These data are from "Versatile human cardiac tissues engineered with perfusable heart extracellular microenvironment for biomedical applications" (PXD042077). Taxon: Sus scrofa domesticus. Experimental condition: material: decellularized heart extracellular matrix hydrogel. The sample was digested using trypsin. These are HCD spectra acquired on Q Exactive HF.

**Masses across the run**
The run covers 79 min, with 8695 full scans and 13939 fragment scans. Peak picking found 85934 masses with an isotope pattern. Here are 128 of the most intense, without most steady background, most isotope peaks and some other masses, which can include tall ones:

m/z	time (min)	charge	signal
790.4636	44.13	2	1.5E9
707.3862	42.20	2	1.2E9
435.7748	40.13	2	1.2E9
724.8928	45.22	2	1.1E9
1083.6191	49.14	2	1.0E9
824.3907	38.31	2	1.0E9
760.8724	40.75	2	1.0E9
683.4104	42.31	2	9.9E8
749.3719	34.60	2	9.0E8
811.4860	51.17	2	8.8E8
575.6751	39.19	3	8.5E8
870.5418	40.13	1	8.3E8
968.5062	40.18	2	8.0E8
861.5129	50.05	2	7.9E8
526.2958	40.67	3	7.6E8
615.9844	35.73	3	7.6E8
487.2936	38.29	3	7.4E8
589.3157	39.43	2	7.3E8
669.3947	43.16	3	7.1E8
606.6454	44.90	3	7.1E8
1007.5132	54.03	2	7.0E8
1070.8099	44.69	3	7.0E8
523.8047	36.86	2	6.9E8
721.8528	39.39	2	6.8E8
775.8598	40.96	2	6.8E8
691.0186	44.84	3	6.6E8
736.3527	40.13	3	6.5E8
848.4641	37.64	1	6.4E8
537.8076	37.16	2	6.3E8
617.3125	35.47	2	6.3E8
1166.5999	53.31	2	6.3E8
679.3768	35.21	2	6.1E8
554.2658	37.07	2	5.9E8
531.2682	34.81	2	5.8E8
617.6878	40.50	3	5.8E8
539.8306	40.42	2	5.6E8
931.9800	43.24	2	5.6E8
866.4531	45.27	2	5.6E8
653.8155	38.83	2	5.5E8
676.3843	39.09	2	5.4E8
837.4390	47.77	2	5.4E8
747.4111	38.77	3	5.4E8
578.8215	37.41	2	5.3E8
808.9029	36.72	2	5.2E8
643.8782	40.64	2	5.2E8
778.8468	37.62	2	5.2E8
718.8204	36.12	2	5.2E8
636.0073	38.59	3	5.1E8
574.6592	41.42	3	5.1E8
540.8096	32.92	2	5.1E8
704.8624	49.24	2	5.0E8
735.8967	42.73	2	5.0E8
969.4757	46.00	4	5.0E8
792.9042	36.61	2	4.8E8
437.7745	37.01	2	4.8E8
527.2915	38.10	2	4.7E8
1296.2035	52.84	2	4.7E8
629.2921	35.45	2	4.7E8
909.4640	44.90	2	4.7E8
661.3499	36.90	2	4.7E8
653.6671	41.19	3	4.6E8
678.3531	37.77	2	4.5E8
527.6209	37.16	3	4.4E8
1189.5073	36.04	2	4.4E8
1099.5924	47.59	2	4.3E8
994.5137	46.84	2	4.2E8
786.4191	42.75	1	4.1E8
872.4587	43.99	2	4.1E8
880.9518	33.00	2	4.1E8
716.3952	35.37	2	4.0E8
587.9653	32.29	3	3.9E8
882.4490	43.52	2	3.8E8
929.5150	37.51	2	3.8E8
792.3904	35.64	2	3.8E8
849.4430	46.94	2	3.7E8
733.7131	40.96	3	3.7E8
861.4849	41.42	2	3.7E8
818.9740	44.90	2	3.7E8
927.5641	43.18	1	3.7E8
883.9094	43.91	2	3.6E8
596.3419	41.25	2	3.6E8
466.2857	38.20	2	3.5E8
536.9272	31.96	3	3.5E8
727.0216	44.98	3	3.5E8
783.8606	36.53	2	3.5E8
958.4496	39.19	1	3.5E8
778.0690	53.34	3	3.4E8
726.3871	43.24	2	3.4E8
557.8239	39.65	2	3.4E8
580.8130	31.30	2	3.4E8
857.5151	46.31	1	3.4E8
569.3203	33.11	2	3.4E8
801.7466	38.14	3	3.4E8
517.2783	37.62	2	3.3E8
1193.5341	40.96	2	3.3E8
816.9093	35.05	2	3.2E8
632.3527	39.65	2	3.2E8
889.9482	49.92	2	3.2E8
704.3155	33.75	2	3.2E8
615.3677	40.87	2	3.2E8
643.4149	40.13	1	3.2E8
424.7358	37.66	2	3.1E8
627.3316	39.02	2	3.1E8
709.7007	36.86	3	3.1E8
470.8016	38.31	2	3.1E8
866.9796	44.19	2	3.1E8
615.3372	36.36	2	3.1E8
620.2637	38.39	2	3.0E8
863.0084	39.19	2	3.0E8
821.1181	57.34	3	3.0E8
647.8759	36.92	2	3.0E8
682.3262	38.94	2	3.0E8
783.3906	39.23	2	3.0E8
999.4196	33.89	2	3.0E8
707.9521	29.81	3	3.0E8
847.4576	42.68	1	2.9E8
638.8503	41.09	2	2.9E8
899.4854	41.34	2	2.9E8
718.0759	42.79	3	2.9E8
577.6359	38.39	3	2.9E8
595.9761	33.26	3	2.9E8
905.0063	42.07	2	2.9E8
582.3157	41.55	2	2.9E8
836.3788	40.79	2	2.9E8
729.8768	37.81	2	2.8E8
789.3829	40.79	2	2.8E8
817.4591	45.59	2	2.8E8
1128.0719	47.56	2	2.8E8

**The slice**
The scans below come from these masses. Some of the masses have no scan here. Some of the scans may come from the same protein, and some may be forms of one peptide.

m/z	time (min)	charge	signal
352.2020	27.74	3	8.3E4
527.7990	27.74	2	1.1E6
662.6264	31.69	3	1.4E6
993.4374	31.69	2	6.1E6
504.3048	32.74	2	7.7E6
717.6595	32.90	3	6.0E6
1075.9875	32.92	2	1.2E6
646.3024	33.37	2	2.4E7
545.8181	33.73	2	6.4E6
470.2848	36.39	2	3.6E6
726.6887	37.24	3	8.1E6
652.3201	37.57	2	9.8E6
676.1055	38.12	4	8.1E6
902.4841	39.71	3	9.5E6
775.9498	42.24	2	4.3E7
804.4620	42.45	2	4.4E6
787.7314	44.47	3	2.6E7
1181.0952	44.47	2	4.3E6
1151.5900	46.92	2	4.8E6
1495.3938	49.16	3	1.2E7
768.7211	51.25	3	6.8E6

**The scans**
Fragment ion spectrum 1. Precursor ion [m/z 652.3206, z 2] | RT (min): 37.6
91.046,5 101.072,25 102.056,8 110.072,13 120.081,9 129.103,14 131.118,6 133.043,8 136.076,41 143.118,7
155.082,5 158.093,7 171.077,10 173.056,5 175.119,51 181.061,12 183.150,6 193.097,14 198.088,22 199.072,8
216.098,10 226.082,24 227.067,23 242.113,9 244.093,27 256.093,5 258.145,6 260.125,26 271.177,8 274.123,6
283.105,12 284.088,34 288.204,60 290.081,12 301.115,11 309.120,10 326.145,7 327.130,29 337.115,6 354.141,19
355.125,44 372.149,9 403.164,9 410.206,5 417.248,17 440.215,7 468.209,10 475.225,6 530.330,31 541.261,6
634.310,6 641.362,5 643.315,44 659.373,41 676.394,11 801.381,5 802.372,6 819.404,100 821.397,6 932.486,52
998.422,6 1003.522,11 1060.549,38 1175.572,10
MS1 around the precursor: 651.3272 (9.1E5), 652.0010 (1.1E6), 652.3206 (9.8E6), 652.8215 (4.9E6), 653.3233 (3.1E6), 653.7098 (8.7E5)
Peak identities: {"101.07": "a(1)", "102.06": "E immonium", "133.04": "C(cam) immonium", "158.09": "y(1)-NH3", "173.06": "int DG", "175.12": "y(1)", "216.10": "a(2)", "226.08": "b(2)-H2O", "227.07": "b(2)-NH3", "244.09": "b(2)", "271.18": "y(2)-NH3", "274.12": "int LC[Carbamidomethyl]", "283.11": "b(3)-H2O", "284.09": "b(3)-NH3", "288.20": "y(2)", "290.08": "int C[Carbamidomethyl]E", "301.12": "b(3)", "354.14": "b(4)-H2O", "355.13": "b(4)-NH3", "372.15": "b(4)", "403.16": "int LC[Carbamidomethyl]E", "410.21": "y(6)++", "417.25": "y(3)", "468.21": "b(5)-NH3", "530.33": "y(4)", "641.36": "y(5)-H2O", "643.32": "p-H2O++", "659.37": "y(5)", "802.37": "y(6)-NH3", "819.40": "y(6)", "932.49": "y(7)", "998.42": "b(9)-H2O", "1003.52": "y(8)", "1060.55": "y(9)", "1175.57": "y(10)"}
First choice: QDGALC[Carbamidomethyl]ELEIR (0.99)

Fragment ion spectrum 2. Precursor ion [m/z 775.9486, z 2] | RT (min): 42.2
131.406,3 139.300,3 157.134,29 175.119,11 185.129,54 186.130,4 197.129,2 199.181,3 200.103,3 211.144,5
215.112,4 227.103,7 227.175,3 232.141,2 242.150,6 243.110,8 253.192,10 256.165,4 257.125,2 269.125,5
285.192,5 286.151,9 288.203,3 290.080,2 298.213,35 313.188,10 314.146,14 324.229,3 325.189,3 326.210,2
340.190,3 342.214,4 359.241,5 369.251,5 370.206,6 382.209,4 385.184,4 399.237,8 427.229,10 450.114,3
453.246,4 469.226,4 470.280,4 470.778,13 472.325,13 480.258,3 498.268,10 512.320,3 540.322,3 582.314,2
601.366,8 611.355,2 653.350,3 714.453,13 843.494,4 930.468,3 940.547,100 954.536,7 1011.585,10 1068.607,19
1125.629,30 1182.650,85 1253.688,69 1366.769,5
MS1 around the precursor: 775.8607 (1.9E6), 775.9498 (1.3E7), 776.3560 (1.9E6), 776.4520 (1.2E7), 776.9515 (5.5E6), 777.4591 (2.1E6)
Peak identities: {"157.13": "a(2)", "175.12": "y(1)", "185.13": "b(2)", "199.18": "int LI-CO", "227.10": "int PE", "227.18": "int LI", "242.15": "int IAG", "243.11": "int AGGG", "288.20": "y(2)", "298.21": "b(3)", "342.21": "y(3)-NH3", "359.24": "y(3)", "369.25": "b(4)", "470.78": "y(8)++", "472.33": "y(4)", "582.31": "int PEIEL", "601.37": "y(5)", "611.36": "b(8)", "653.35": "int PEIELA", "714.45": "y(6)", "843.49": "y(7)", "940.55": "y(8)", "1011.59": "y(9)", "1068.61": "y(10)", "1125.63": "y(11)", "1182.65": "y(12)", "1253.69": "y(13)", "1366.77": "y(14)"}
First choice: ALIAGGGAPEIELALR (0.99)

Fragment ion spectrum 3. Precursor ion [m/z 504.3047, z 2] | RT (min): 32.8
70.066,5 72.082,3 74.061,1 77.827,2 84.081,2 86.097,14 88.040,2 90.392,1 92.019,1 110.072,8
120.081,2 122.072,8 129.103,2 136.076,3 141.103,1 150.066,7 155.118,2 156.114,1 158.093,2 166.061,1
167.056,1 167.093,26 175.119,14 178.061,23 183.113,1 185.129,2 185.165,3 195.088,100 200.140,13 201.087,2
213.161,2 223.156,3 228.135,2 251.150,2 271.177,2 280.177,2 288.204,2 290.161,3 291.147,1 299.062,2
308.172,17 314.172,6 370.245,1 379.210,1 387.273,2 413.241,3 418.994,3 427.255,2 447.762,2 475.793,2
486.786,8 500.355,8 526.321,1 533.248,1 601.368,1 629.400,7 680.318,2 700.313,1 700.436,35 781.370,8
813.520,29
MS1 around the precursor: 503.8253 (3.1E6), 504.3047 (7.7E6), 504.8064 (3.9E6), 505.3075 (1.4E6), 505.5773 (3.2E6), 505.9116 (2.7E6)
Peak identities: {"72.08": "V immonium", "86.10": "L/I immonium", "110.07": "H immonium", "158.09": "y(1)-NH3", "167.09": "a(2)", "175.12": "y(1)", "185.13": "int IA", "185.17": "int LV-CO", "195.09": "b(2)", "201.09": "int AE", "213.16": "int LV", "223.16": "int HI-CO", "251.15": "int HI", "271.18": "y(2)-NH3", "280.18": "a(3)", "288.20": "y(2)", "290.16": "b(3)-H2O", "308.17": "b(3)", "314.17": "int IAE", "370.25": "y(3)-NH3", "379.21": "b(4)", "387.27": "y(3)", "413.24": "int AELV", "427.26": "int IAEL", "475.79": "y(8)++", "500.36": "y(4)", "629.40": "y(5)", "700.44": "y(6)", "813.52": "y(7)"}
First choice: GHIAELVLR (0.99)

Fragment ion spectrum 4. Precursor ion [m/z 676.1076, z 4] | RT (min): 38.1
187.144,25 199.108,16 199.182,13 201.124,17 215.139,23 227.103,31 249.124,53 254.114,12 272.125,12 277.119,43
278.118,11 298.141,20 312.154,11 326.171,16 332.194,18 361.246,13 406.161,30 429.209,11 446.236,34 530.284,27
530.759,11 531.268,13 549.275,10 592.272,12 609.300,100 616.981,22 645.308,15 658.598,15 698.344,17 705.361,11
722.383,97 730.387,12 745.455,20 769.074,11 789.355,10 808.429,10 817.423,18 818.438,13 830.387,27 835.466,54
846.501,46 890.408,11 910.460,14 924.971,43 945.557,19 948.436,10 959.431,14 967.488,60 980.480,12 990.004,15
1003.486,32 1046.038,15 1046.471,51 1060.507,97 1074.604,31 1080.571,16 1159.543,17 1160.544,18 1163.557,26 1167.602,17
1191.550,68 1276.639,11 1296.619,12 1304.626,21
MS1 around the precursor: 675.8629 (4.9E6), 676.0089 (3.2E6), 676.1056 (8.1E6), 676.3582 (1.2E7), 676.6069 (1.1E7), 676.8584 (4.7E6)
Peak identities: {"298.14": "b(3)", "326.17": "int PEV", "530.28": "y(4)", "616.98": "y(16)+++", "645.31": "y(5)", "698.34": "y(12)++", "769.07": "y(20)+++", "830.39": "y(7)", "835.47": "b(8)-H2O", "924.97": "y(16)++", "959.43": "y(8)", "980.48": "y(17)-H2O++", "1046.04": "y(18)++", "1046.47": "y(9)", "1159.54": "y(10)", "1160.54": "y(10) isotope", "1296.62": "y(11)"}
First choice: APEVTILEPLKDVHLSEGQDAHFR (0.99)
Looks chimeric with: ITFRPDSADGMLLYNGQK (3+, m/z 676.01): b(2) 215.14, y(3) 332.19, y(4) 446.24, y(5) 609.30, y(6) 722.38, b(6) 730.39, b(7) 817.42, b(9) 1003.49, b(10) 1060.51, b(11) 1191.55, b(12) 1304.63

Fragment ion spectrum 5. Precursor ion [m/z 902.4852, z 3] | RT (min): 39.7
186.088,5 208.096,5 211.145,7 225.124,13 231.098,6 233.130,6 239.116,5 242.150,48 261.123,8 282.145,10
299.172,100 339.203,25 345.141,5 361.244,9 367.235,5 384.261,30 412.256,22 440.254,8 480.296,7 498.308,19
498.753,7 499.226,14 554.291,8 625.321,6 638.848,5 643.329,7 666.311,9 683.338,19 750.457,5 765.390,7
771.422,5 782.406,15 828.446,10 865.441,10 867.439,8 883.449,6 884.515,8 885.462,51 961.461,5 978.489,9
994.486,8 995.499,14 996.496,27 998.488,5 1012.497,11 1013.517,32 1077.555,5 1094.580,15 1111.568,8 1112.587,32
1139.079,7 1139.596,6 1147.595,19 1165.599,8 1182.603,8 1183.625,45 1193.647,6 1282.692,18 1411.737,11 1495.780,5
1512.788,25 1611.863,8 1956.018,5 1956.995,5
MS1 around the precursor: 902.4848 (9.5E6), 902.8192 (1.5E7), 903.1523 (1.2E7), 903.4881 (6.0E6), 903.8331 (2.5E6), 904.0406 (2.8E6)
Peak identities: {"186.09": "int QG", "211.15": "int LP", "225.12": "b(2)-NH3", "231.10": "int TE", "239.12": "int HT", "242.15": "b(2)", "282.15": "b(3)-NH3", "299.17": "b(3)", "339.20": "int PLQ", "345.14": "int TNE", "361.24": "y(3)", "384.26": "a(4)", "412.26": "b(4)", "440.25": "int PLQT", "480.30": "y(4)-H2O", "498.31": "y(4)", "498.75": "y(9)-NH3++", "554.29": "int PLQTN", "683.34": "int PLQTNE", "750.46": "b(7)", "771.42": "y(6)", "828.45": "y(7)", "885.46": "y(8)", "978.49": "y(18)++", "995.50": "y(9)-H2O", "996.50": "y(9)-NH3", "1013.52": "y(9)", "1077.56": "b(10)-NH3", "1094.58": "b(10)", "1112.59": "y(10)", "1139.08": "y(21)-NH3++", "1147.60": "y(21)++", "1183.63": "y(11)", "1193.65": "b(11)", "1282.69": "y(12)", "1411.74": "y(13)", "1512.79": "y(14)", "1611.86": "y(15)"}
First choice: LQGLPLQTNEVTEVAVQGGC[Carbamidomethyl]IHTLK (0.99)

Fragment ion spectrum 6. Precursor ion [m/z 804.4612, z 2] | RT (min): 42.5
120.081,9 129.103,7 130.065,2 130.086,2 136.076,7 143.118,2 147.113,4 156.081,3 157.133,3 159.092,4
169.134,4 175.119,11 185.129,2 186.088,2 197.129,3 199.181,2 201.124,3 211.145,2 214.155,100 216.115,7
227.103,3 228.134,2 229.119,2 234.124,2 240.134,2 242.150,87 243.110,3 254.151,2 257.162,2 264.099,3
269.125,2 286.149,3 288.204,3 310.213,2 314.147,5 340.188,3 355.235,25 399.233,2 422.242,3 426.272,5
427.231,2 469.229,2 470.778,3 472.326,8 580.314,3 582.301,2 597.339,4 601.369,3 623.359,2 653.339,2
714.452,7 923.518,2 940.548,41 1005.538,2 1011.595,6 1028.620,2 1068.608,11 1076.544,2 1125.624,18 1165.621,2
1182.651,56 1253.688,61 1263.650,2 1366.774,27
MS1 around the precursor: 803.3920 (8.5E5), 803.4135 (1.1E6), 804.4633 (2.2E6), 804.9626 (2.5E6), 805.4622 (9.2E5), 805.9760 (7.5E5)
Compared with scan 2, the neutral mass is about 57.03 Da heavier. Shared peaks include that scan's y(6), y(8), y(8)++, y(10), y(11), y(12), y(13) and y(14). Moved by the same mass: scan 2's b(2) to 242.15, b(3) to 355.24, b(4) to 426.27.
Peak identities: {"157.13": "int IA-CO", "175.12": "y(1)", "185.13": "int IA", "186.09": "int AGG", "214.16": "a(2)", "227.10": "int PE", "242.15": "b(2)", "243.11": "int AGGG", "288.20": "y(2)", "340.19": "int PEI", "355.24": "b(3)", "426.27": "b(4)", "469.23": "int PEIE", "470.78": "y(8)++", "472.33": "y(4)", "597.34": "b(7)", "601.37": "y(5)", "714.45": "y(6)", "923.52": "y(8)-NH3", "940.55": "y(8)", "1068.61": "y(10)", "1125.62": "y(11)", "1165.62": "y(12)-NH3", "1182.65": "y(12)", "1253.69": "y(13)", "1366.77": "y(14)"}
First choice: [Carbamidomethyl]-ALIAGGGAPEIELALR (0.70); something else (0.30)

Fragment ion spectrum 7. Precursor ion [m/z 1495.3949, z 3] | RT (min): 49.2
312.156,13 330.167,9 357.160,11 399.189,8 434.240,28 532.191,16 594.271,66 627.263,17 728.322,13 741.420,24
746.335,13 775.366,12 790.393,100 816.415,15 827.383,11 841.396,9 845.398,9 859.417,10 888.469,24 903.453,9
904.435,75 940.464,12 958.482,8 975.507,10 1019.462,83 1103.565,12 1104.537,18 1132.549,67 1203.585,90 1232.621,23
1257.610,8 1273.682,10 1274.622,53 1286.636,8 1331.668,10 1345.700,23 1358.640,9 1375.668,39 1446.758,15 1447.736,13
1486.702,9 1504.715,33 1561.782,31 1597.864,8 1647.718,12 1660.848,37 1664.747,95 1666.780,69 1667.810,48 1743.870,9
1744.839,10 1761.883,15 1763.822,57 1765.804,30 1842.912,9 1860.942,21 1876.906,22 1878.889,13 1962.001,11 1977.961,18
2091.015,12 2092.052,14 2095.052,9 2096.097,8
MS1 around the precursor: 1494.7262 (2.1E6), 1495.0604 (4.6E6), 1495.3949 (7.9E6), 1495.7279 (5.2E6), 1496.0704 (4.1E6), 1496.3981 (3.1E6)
Peak identities: {"312.16": "b(3)-H2O", "330.17": "b(3)", "357.16": "int PVC[Carbamidomethyl]", "434.24": "y(3)", "594.27": "y(4)", "741.42": "b(7)", "790.39": "y(6)", "904.44": "y(7)", "958.48": "b(9)-NH3", "975.51": "b(9)", "1019.46": "y(8)", "1103.57": "b(10)", "1132.55": "y(9)", "1203.59": "y(10)", "1232.62": "b(11)", "1257.61": "y(11)-NH3", "1274.62": "y(11)", "1345.70": "b(12)", "1358.64": "y(12)-NH3", "1375.67": "y(12)", "1446.76": "b(13)", "1486.70": "y(13)-H2O", "1504.72": "y(13)", "1561.78": "b(14)", "1647.72": "y(14)-NH3", "1660.85": "b(15)", "1664.75": "y(14)", "1743.87": "b(16)-H2O", "1761.88": "b(16)", "1763.82": "y(15)", "1860.94": "b(17)", "1876.91": "y(16)", "1962.00": "b(18)", "1977.96": "y(17)"}
First choice: VTEKPSVFSQELTDVTVTEGEDLTLVC[Carbamidomethyl]ETAALDNPVC[Carbamidomethyl]WTK at M+2 (0.99)

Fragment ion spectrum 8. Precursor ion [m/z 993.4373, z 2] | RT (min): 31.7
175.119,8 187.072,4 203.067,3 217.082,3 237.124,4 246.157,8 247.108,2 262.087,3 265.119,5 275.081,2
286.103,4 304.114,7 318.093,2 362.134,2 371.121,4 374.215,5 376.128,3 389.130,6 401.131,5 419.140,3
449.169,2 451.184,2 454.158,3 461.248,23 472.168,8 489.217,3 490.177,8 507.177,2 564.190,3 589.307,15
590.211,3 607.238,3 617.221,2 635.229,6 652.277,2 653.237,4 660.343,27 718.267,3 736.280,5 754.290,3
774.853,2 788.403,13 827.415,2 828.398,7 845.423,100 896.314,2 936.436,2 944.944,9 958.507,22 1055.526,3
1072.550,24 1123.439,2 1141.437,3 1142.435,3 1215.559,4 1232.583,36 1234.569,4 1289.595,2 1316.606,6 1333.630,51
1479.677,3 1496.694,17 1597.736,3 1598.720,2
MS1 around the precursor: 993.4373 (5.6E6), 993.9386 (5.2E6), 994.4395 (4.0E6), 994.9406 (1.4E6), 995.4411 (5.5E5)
Peak identities: {"175.12": "y(1)", "187.07": "b(2)", "203.07": "int DS", "217.08": "int DT", "237.12": "int TY-CO", "246.16": "y(2)", "247.11": "int TY-H2O", "262.09": "int TC[Carbamidomethyl]", "265.12": "int TY", "275.08": "int C[Carbamidomethyl]N", "286.10": "int SDT-H2O", "304.11": "int SDT", "318.09": "int DSD", "371.12": "b(4)-H2O", "374.22": "y(3)", "376.13": "int TC[Carbamidomethyl]N", "389.13": "b(4)", "419.14": "int DSDT", "461.25": "y(4)", "472.17": "b(5)-H2O", "489.22": "int TC[Carbamidomethyl]NI", "490.18": "b(5)", "589.31": "y(5)", "635.23": "b(6)-H2O", "653.24": "b(6)", "660.34": "y(6)", "736.28": "b(7)-H2O", "754.29": "b(7)", "788.40": "y(7)", "827.42": "y(8)-H2O", "828.40": "y(8)-NH3", "845.42": "y(8)", "896.31": "b(8)-H2O", "958.51": "y(9)", "1055.53": "y(10)-NH3", "1072.55": "y(10)", "1123.44": "b(10)-H2O", "1215.56": "y(11)-NH3", "1232.58": "y(11)", "1316.61": "y(12)-NH3", "1333.63": "y(12)", "1479.68": "y(13)-NH3", "1496.69": "y(13)", "1597.74": "y(14)"}
First choice: ADSDTYTC[Carbamidomethyl]NIGQAQSQAR (0.99)

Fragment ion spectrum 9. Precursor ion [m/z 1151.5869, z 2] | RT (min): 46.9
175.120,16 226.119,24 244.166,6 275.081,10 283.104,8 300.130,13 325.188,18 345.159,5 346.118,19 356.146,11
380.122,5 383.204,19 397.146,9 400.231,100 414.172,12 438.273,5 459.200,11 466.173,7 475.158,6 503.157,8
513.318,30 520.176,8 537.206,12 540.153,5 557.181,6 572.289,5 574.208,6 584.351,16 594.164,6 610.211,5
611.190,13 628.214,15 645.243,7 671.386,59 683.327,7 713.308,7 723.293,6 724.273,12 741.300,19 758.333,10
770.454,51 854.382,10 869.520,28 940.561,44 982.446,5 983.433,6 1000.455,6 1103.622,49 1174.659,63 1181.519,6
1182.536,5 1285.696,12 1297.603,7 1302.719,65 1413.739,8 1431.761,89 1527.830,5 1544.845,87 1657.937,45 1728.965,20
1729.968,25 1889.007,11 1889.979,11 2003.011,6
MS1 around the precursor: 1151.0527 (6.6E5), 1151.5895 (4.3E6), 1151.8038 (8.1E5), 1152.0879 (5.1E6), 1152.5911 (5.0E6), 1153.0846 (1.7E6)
Peak identities: {"175.12": "y(1)", "226.12": "int PQ", "275.08": "int NC[Carbamidomethyl]", "283.10": "b(3)-NH3", "300.13": "b(3)", "345.16": "int C[Carbamidomethyl]AL", "346.12": "int NC[Carbamidomethyl]A", "383.20": "y(3)-NH3", "397.15": "b(4)-NH3", "400.23": "y(3)", "414.17": "b(4)", "459.20": "int NC[Carbamidomethyl]AL", "513.32": "y(4)", "557.18": "b(5)-NH3", "574.21": "b(5)", "584.35": "y(5)", "628.21": "b(6)-NH3", "645.24": "b(6)", "671.39": "y(6)", "741.30": "b(7)-NH3", "758.33": "b(7)", "770.45": "y(7)", "854.38": "b(8)-NH3", "869.52": "y(8)", "940.56": "y(9)", "982.45": "b(9)-H2O", "983.43": "b(9)-NH3", "1000.46": "b(9)", "1103.62": "y(10)", "1174.66": "y(11)", "1285.70": "y(12)-NH3", "1302.72": "y(12)", "1413.74": "y(13)-H2O", "1431.76": "y(13)", "1527.83": "y(14)-NH3", "1544.85": "y(14)", "1657.94": "y(15)", "1728.97": "y(16)", "1729.97": "y(16) isotope", "1889.01": "y(17)"}
First choice: NGQNC[Carbamidomethyl]ALLEQAYAVVSALPQR (0.99)

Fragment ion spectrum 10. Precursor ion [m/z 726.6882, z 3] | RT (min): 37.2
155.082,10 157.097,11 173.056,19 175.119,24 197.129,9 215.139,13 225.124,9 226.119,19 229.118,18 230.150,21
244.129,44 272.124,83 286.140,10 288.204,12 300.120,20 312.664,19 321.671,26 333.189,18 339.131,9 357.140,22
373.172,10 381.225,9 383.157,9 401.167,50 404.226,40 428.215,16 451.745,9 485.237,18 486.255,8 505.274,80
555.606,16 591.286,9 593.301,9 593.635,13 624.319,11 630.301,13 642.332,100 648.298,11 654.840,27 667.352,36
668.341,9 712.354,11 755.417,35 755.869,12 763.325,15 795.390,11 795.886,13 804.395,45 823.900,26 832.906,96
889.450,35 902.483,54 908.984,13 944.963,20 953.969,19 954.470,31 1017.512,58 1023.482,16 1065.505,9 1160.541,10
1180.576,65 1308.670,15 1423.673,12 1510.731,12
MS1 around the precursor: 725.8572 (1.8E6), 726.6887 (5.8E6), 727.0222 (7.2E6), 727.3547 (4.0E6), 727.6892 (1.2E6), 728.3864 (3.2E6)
Peak identities: {"155.08": "int GP", "157.10": "int GV", "173.06": "b(2)", "175.12": "y(1)", "229.12": "int VE", "244.13": "a(3)", "272.12": "b(3)", "286.14": "int GVE", "300.12": "int PSD", "312.66": "y(6)-H2O++", "321.67": "y(6)++", "333.19": "y(3)", "357.14": "int GPSD", "373.17": "a(4)", "383.16": "b(4)-H2O", "401.17": "b(4)", "404.23": "y(4)", "428.22": "int PSDK", "451.75": "y(8)++", "505.27": "y(5)", "624.32": "y(6)-H2O", "642.33": "y(6)", "654.84": "y(11)++", "712.35": "y(12)++", "755.42": "y(7)", "755.87": "y(13)++", "795.39": "y(14)-H2O++", "795.89": "y(14)-NH3++", "804.40": "y(14)++", "823.90": "y(15)-H2O++", "832.91": "y(15)++", "889.45": "y(16)++", "902.48": "y(8)", "944.96": "y(17)-H2O++", "953.97": "y(17)++", "954.47": "y(17)++ isotope", "1017.51": "y(9)", "1180.58": "y(10)", "1308.67": "y(11)", "1510.73": "y(13)"}
First choice: DGVELGPSDKYDFLHTAGTR (0.99)

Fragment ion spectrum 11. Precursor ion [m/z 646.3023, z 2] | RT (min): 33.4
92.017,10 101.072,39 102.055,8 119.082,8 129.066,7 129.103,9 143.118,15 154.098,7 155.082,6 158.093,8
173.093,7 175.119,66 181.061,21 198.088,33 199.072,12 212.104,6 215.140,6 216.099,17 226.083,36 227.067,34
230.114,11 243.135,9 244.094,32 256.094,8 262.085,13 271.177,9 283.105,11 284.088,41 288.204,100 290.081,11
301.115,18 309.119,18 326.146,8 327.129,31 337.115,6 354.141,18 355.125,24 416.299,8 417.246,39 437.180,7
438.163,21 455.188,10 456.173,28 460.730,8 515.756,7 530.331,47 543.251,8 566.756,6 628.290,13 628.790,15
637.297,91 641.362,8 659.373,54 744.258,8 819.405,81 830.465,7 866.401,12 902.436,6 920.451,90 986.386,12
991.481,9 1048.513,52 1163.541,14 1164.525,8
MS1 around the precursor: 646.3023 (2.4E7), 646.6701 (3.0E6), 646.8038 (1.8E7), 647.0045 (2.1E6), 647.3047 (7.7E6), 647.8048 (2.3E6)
Peak identities: {"101.07": "a(1)", "102.06": "E immonium", "129.07": "int GA", "155.08": "int AT-H2O", "158.09": "y(1)-NH3", "173.09": "int AT", "175.12": "y(1)", "212.10": "int GAT-H2O", "215.14": "int EL-CO", "216.10": "a(2)", "226.08": "b(2)-H2O", "227.07": "b(2)-NH3", "230.11": "int GAT", "243.14": "int EL", "244.09": "b(2)", "262.09": "int TC[Carbamidomethyl]", "271.18": "y(2)-NH3", "283.11": "b(3)-H2O", "284.09": "b(3)-NH3", "288.20": "y(2)", "290.08": "int C[Carbamidomethyl]E", "301.12": "b(3)", "354.14": "b(4)-H2O", "355.13": "b(4)-NH3", "417.25": "y(3)", "455.19": "b(5)-H2O", "456.17": "b(5)-NH3", "460.73": "y(7)++", "515.76": "y(9)-H2O++", "530.33": "y(4)", "637.30": "p-H2O++", "641.36": "y(5)-H2O", "659.37": "y(5)", "744.26": "b(7)-H2O", "819.41": "y(6)", "902.44": "y(7)-H2O", "920.45": "y(7)", "986.39": "b(9)-H2O", "991.48": "y(8)", "1048.51": "y(9)", "1163.54": "y(10)"}
First choice: QDGATC[Carbamidomethyl]ELEIR (0.99)

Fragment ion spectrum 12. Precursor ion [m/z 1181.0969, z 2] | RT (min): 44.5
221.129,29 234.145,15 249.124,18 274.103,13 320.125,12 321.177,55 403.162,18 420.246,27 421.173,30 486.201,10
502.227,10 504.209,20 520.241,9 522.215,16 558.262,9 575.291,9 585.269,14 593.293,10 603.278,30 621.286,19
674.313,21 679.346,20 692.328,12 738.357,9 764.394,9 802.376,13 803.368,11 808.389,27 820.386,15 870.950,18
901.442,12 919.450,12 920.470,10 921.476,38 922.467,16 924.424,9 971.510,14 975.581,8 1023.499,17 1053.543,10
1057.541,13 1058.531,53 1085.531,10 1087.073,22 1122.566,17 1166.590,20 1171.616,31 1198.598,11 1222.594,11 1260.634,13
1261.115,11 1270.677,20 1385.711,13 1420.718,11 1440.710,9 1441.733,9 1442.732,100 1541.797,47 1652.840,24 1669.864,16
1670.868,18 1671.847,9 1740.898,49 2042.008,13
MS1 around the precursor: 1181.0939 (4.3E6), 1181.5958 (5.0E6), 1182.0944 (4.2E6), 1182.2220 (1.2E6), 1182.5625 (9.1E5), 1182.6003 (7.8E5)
Peak identities: {"221.13": "a(2)", "234.15": "y(2)", "249.12": "b(2)", "274.10": "int GDT", "320.13": "int FGD", "321.18": "y(3)", "403.16": "b(4)-H2O", "420.25": "y(4)", "421.17": "b(4)", "504.21": "b(5)-H2O", "522.22": "b(5)", "593.29": "a(6)", "603.28": "b(6)-H2O", "621.29": "b(6)", "674.31": "b(7)-H2O", "679.35": "y(6)", "692.33": "b(7)", "802.38": "b(8)-H2O", "808.39": "y(7)", "820.39": "b(8)", "870.95": "y(16)++", "901.44": "b(9)-H2O", "919.45": "b(9)", "921.48": "y(8)", "1058.53": "y(9)", "1171.62": "y(10)", "1270.68": "y(11)", "1385.71": "y(12)", "1440.71": "b(14)", "1442.73": "y(13)", "1541.80": "y(14)", "1652.84": "y(15)-NH3", "1669.86": "y(15)", "1670.87": "y(15) isotope", "1740.90": "y(16)"}
First choice: TFGDTVAQVGDVLHLEC[Carbamidomethyl]VVSSK (0.99)

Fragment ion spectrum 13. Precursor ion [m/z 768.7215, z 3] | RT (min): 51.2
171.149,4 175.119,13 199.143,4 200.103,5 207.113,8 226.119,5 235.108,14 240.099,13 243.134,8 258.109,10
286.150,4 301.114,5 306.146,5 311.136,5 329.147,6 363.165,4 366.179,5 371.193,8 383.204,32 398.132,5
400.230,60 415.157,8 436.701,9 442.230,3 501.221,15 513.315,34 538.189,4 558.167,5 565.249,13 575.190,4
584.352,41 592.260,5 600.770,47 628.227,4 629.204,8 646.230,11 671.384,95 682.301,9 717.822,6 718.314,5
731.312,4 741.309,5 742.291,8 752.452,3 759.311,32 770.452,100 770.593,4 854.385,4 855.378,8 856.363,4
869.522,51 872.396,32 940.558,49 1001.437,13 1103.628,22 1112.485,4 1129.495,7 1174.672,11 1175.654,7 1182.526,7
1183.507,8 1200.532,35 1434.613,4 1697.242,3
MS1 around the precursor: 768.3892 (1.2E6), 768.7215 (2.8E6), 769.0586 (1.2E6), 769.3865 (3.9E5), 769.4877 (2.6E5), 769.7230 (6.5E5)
Peak identities: {"171.15": "int VV-CO", "175.12": "y(1)", "199.14": "int VV", "200.10": "int QA", "207.11": "int AY-CO", "226.12": "int PQ", "235.11": "int AY", "240.10": "int EQ-H2O", "243.13": "int LE", "258.11": "int EQ", "286.15": "y(2)-NH3", "301.11": "b(3)", "306.15": "int AYA", "311.14": "int EQA-H2O", "329.15": "int EQA", "363.17": "int QAY", "371.19": "int LEQ", "383.20": "y(3)-NH3", "398.13": "b(4)-NH3", "400.23": "y(3)", "415.16": "b(4)", "442.23": "int LEQA", "513.32": "y(4)", "558.17": "b(5)-NH3", "575.19": "b(5)", "584.35": "y(5)", "629.20": "b(6)-NH3", "646.23": "b(6)", "671.38": "y(6)", "731.31": "a(7)", "742.29": "b(7)-NH3", "759.31": "b(7)", "770.45": "y(7)", "854.39": "b(8)-H2O", "869.52": "y(8)", "872.40": "b(8)", "940.56": "y(9)", "1001.44": "b(9)", "1103.63": "y(10)", "1129.50": "b(10)", "1182.53": "b(11)-H2O", "1183.51": "b(11)-NH3", "1200.53": "b(11)"}
First choice: N[Deamidated]GQNC[Carbamidomethyl]ALLEQAYAVVSALPQR at M+1 (0.85); NGQ[Deamidated]NC[Carbamidomethyl]ALLEQAYAVVSALPQR at M+1 (0.05)

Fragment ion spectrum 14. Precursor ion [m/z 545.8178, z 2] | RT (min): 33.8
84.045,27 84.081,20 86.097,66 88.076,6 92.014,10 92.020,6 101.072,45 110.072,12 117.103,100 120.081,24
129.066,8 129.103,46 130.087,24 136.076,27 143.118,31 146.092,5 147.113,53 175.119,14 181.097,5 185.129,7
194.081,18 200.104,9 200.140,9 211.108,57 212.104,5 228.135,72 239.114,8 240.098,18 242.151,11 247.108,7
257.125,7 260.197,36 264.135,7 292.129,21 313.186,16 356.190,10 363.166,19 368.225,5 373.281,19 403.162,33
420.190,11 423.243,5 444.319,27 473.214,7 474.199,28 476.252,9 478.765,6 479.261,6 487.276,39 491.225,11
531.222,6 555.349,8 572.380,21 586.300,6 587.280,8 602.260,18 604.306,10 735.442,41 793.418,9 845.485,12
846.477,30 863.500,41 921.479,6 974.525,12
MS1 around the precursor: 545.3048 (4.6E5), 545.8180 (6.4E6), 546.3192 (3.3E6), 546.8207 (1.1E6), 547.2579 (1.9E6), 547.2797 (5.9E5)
Peak identities: {"84.05": "Q-NH3 immonium", "84.08": "K-NH3 immonium", "86.10": "L/I immonium", "101.07": "Q immonium", "129.10": "y(1)-H2O", "130.09": "y(1)-NH3", "136.08": "Y immonium", "147.11": "y(1)", "185.13": "int AL", "200.10": "int QA", "200.14": "a(2)", "211.11": "b(2)-NH3", "228.14": "b(2)", "257.13": "int QQ", "260.20": "y(2)", "264.14": "int QY-CO", "292.13": "int QY", "313.19": "int QAL", "356.19": "b(3)", "363.17": "int YQA", "368.23": "y(6)++", "373.28": "y(3)", "420.19": "int QQY", "444.32": "y(4)", "476.25": "int YQAL", "491.23": "int QYQA", "555.35": "y(5)-NH3", "572.38": "y(5)", "735.44": "y(6)", "846.48": "y(7)-NH3", "863.50": "y(7)", "974.53": "y(8)-NH3"}
First choice: VQQYQALLK (0.99)

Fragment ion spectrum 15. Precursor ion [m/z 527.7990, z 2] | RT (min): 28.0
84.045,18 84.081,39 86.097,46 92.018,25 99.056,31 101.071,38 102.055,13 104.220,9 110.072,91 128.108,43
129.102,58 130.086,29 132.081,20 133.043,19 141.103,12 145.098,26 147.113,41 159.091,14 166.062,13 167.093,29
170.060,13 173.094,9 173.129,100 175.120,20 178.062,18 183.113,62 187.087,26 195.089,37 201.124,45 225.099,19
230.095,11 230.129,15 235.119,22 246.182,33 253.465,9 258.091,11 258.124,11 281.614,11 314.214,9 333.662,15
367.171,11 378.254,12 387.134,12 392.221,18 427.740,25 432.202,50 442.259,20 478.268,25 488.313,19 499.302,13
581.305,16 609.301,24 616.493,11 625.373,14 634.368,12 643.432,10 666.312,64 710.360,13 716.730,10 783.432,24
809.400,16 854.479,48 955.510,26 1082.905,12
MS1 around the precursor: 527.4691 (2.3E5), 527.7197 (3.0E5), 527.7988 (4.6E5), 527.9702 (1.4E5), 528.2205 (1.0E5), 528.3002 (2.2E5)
Peak identities: {"84.05": "E-H2O immonium", "84.08": "K-NH3 immonium", "86.10": "L/I immonium", "102.06": "E immonium", "110.07": "H immonium", "129.10": "y(1)-H2O", "130.09": "y(1)-NH3", "145.10": "int TA-CO", "147.11": "y(1)", "173.09": "int TA", "173.13": "a(2)", "183.11": "b(2)-H2O", "201.12": "b(2)", "246.18": "y(2)", "367.17": "int ASAH", "392.22": "y(7)++", "427.74": "y(8)++", "478.27": "y(9)++", "488.31": "y(4)", "625.37": "y(5)", "783.43": "y(7)", "809.40": "b(8)", "854.48": "y(8)", "955.51": "y(9)"}
First choice: VTASAHLEVK (0.99)

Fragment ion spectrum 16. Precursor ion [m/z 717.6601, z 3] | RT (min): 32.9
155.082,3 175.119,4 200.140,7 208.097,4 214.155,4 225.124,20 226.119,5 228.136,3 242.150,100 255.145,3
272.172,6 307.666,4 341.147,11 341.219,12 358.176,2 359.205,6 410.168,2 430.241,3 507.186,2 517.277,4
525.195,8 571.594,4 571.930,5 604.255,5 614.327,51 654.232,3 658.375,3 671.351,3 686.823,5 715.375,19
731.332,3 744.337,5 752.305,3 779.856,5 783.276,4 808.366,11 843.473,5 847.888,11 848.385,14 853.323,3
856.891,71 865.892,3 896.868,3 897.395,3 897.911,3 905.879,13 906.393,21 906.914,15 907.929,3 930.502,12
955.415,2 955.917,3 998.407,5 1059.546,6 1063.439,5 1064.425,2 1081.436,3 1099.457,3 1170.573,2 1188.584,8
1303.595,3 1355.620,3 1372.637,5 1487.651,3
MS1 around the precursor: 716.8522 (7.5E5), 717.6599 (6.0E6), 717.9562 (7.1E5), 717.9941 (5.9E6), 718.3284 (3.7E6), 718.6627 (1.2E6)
Peak identities: {"155.08": "int PG", "175.12": "y(1)", "200.14": "int QV-CO", "214.16": "a(2)", "225.12": "b(2)-NH3", "226.12": "int PGA", "228.14": "int QV", "242.15": "b(2)", "255.15": "y(2)-NH3", "272.17": "y(2)", "307.67": "y(6)++", "341.15": "int PGAD", "341.22": "b(3)", "359.21": "y(3)", "430.24": "y(4)", "517.28": "y(5)", "604.26": "y(17)+++", "614.33": "y(6)", "686.82": "y(13)-H3PO4++", "715.38": "y(7)", "744.34": "y(14)-H3PO4++", "779.86": "y(15)-H3PO4++", "808.37": "y(16)-H3PO4++", "843.47": "y(8)", "856.89": "y(17)-H3PO4++", "905.88": "y(17)++", "930.50": "y(9)", "955.42": "y(18)++", "955.92": "y(18)++ isotope", "1059.55": "y(10)", "1170.57": "y(11)-H2O", "1188.58": "y(11)", "1372.64": "y(13)-H3PO4", "1487.65": "y(14)-H3PO4"}
First choice: LQVPGADS[Phospho]DEESKTPSASPR (0.98)

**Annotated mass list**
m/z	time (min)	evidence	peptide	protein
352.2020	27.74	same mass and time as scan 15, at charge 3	VTASAHLEVK	non-specific serine/threonine protein kinase (A0A8D1NFF7)
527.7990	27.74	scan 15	VTASAHLEVK	non-specific serine/threonine protein kinase (A0A8D1NFF7)
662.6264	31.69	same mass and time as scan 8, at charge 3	ADSDTYTC[Carbamidomethyl]NIGQAQSQAR	non-specific serine/threonine protein kinase (A0A8D1NFF7)
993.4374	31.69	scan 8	ADSDTYTC[Carbamidomethyl]NIGQAQSQAR	non-specific serine/threonine protein kinase (A0A8D1NFF7)
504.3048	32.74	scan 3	GHIAELVLR	non-specific serine/threonine protein kinase (A0A8D1NFF7)
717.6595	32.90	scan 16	LQVPGADS[Phospho]DEESKTPSASPR	non-specific serine/threonine protein kinase (A0A8D1NFF7)
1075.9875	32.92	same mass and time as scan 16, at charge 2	LQVPGADS[Phospho]DEESKTPSASPR	non-specific serine/threonine protein kinase (A0A8D1NFF7)
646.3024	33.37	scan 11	QDGATC[Carbamidomethyl]ELEIR	non-specific serine/threonine protein kinase (A0A8D1NFF7)
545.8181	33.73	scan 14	VQQYQALLK	non-specific serine/threonine protein kinase (A0A8D1NFF7)
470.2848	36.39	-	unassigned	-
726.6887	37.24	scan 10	DGVELGPSDKYDFLHTAGTR	non-specific serine/threonine protein kinase (A0A8D1NFF7)
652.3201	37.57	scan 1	QDGALC[Carbamidomethyl]ELEIR	non-specific serine/threonine protein kinase (A0A8D1NFF7)
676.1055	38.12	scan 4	APEVTILEPLKDVHLSEGQDAHFR	non-specific serine/threonine protein kinase (A0A8D1NFF7)
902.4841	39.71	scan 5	LQGLPLQTNEVTEVAVQGGC[Carbamidomethyl]IHTLK	non-specific serine/threonine protein kinase (A0A8D1NFF7)
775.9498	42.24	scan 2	ALIAGGGAPEIELALR	CCT4
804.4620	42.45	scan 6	[Carbamidomethyl]-ALIAGGGAPEIELALR (uncertain)	CCT4, if the peptide is right
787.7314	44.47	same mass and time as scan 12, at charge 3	TFGDTVAQVGDVLHLEC[Carbamidomethyl]VVSSK	non-specific serine/threonine protein kinase (A0A8D1NFF7)
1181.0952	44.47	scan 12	TFGDTVAQVGDVLHLEC[Carbamidomethyl]VVSSK	non-specific serine/threonine protein kinase (A0A8D1NFF7)
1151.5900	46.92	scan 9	NGQNC[Carbamidomethyl]ALLEQAYAVVSALPQR	non-specific serine/threonine protein kinase (A0A8D1NFF7)
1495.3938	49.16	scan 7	VTEKPSVFSQELTDVTVTEGEDLTLVC[Carbamidomethyl]ETAALDNPVC[Carbamidomethyl]WTK at M+2	non-specific serine/threonine protein kinase (A0A8D1NFF7)
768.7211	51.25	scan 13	N[Deamidated]GQNC[Carbamidomethyl]ALLEQAYAVVSALPQR at M+1	non-specific serine/threonine protein kinase (A0A8D1NFF7)

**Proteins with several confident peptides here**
- Scans 1, 3, 4, 5, 7, 8, 9, 10, 11, 12, 13, 14, 15 and 16: 13 peptides of non-specific serine/threonine protein kinase (A0A8D1NFF7). These scans cover residues 2961-2970, 3009-3028, 3307-3324, 3418-3457, 3825-3835, 3913-3923, 4508-4516, 4765-4789, 4818-4841, 5474-5495, 6111-6130, 6391-6399 and 6408-6428 of its 7155 residues.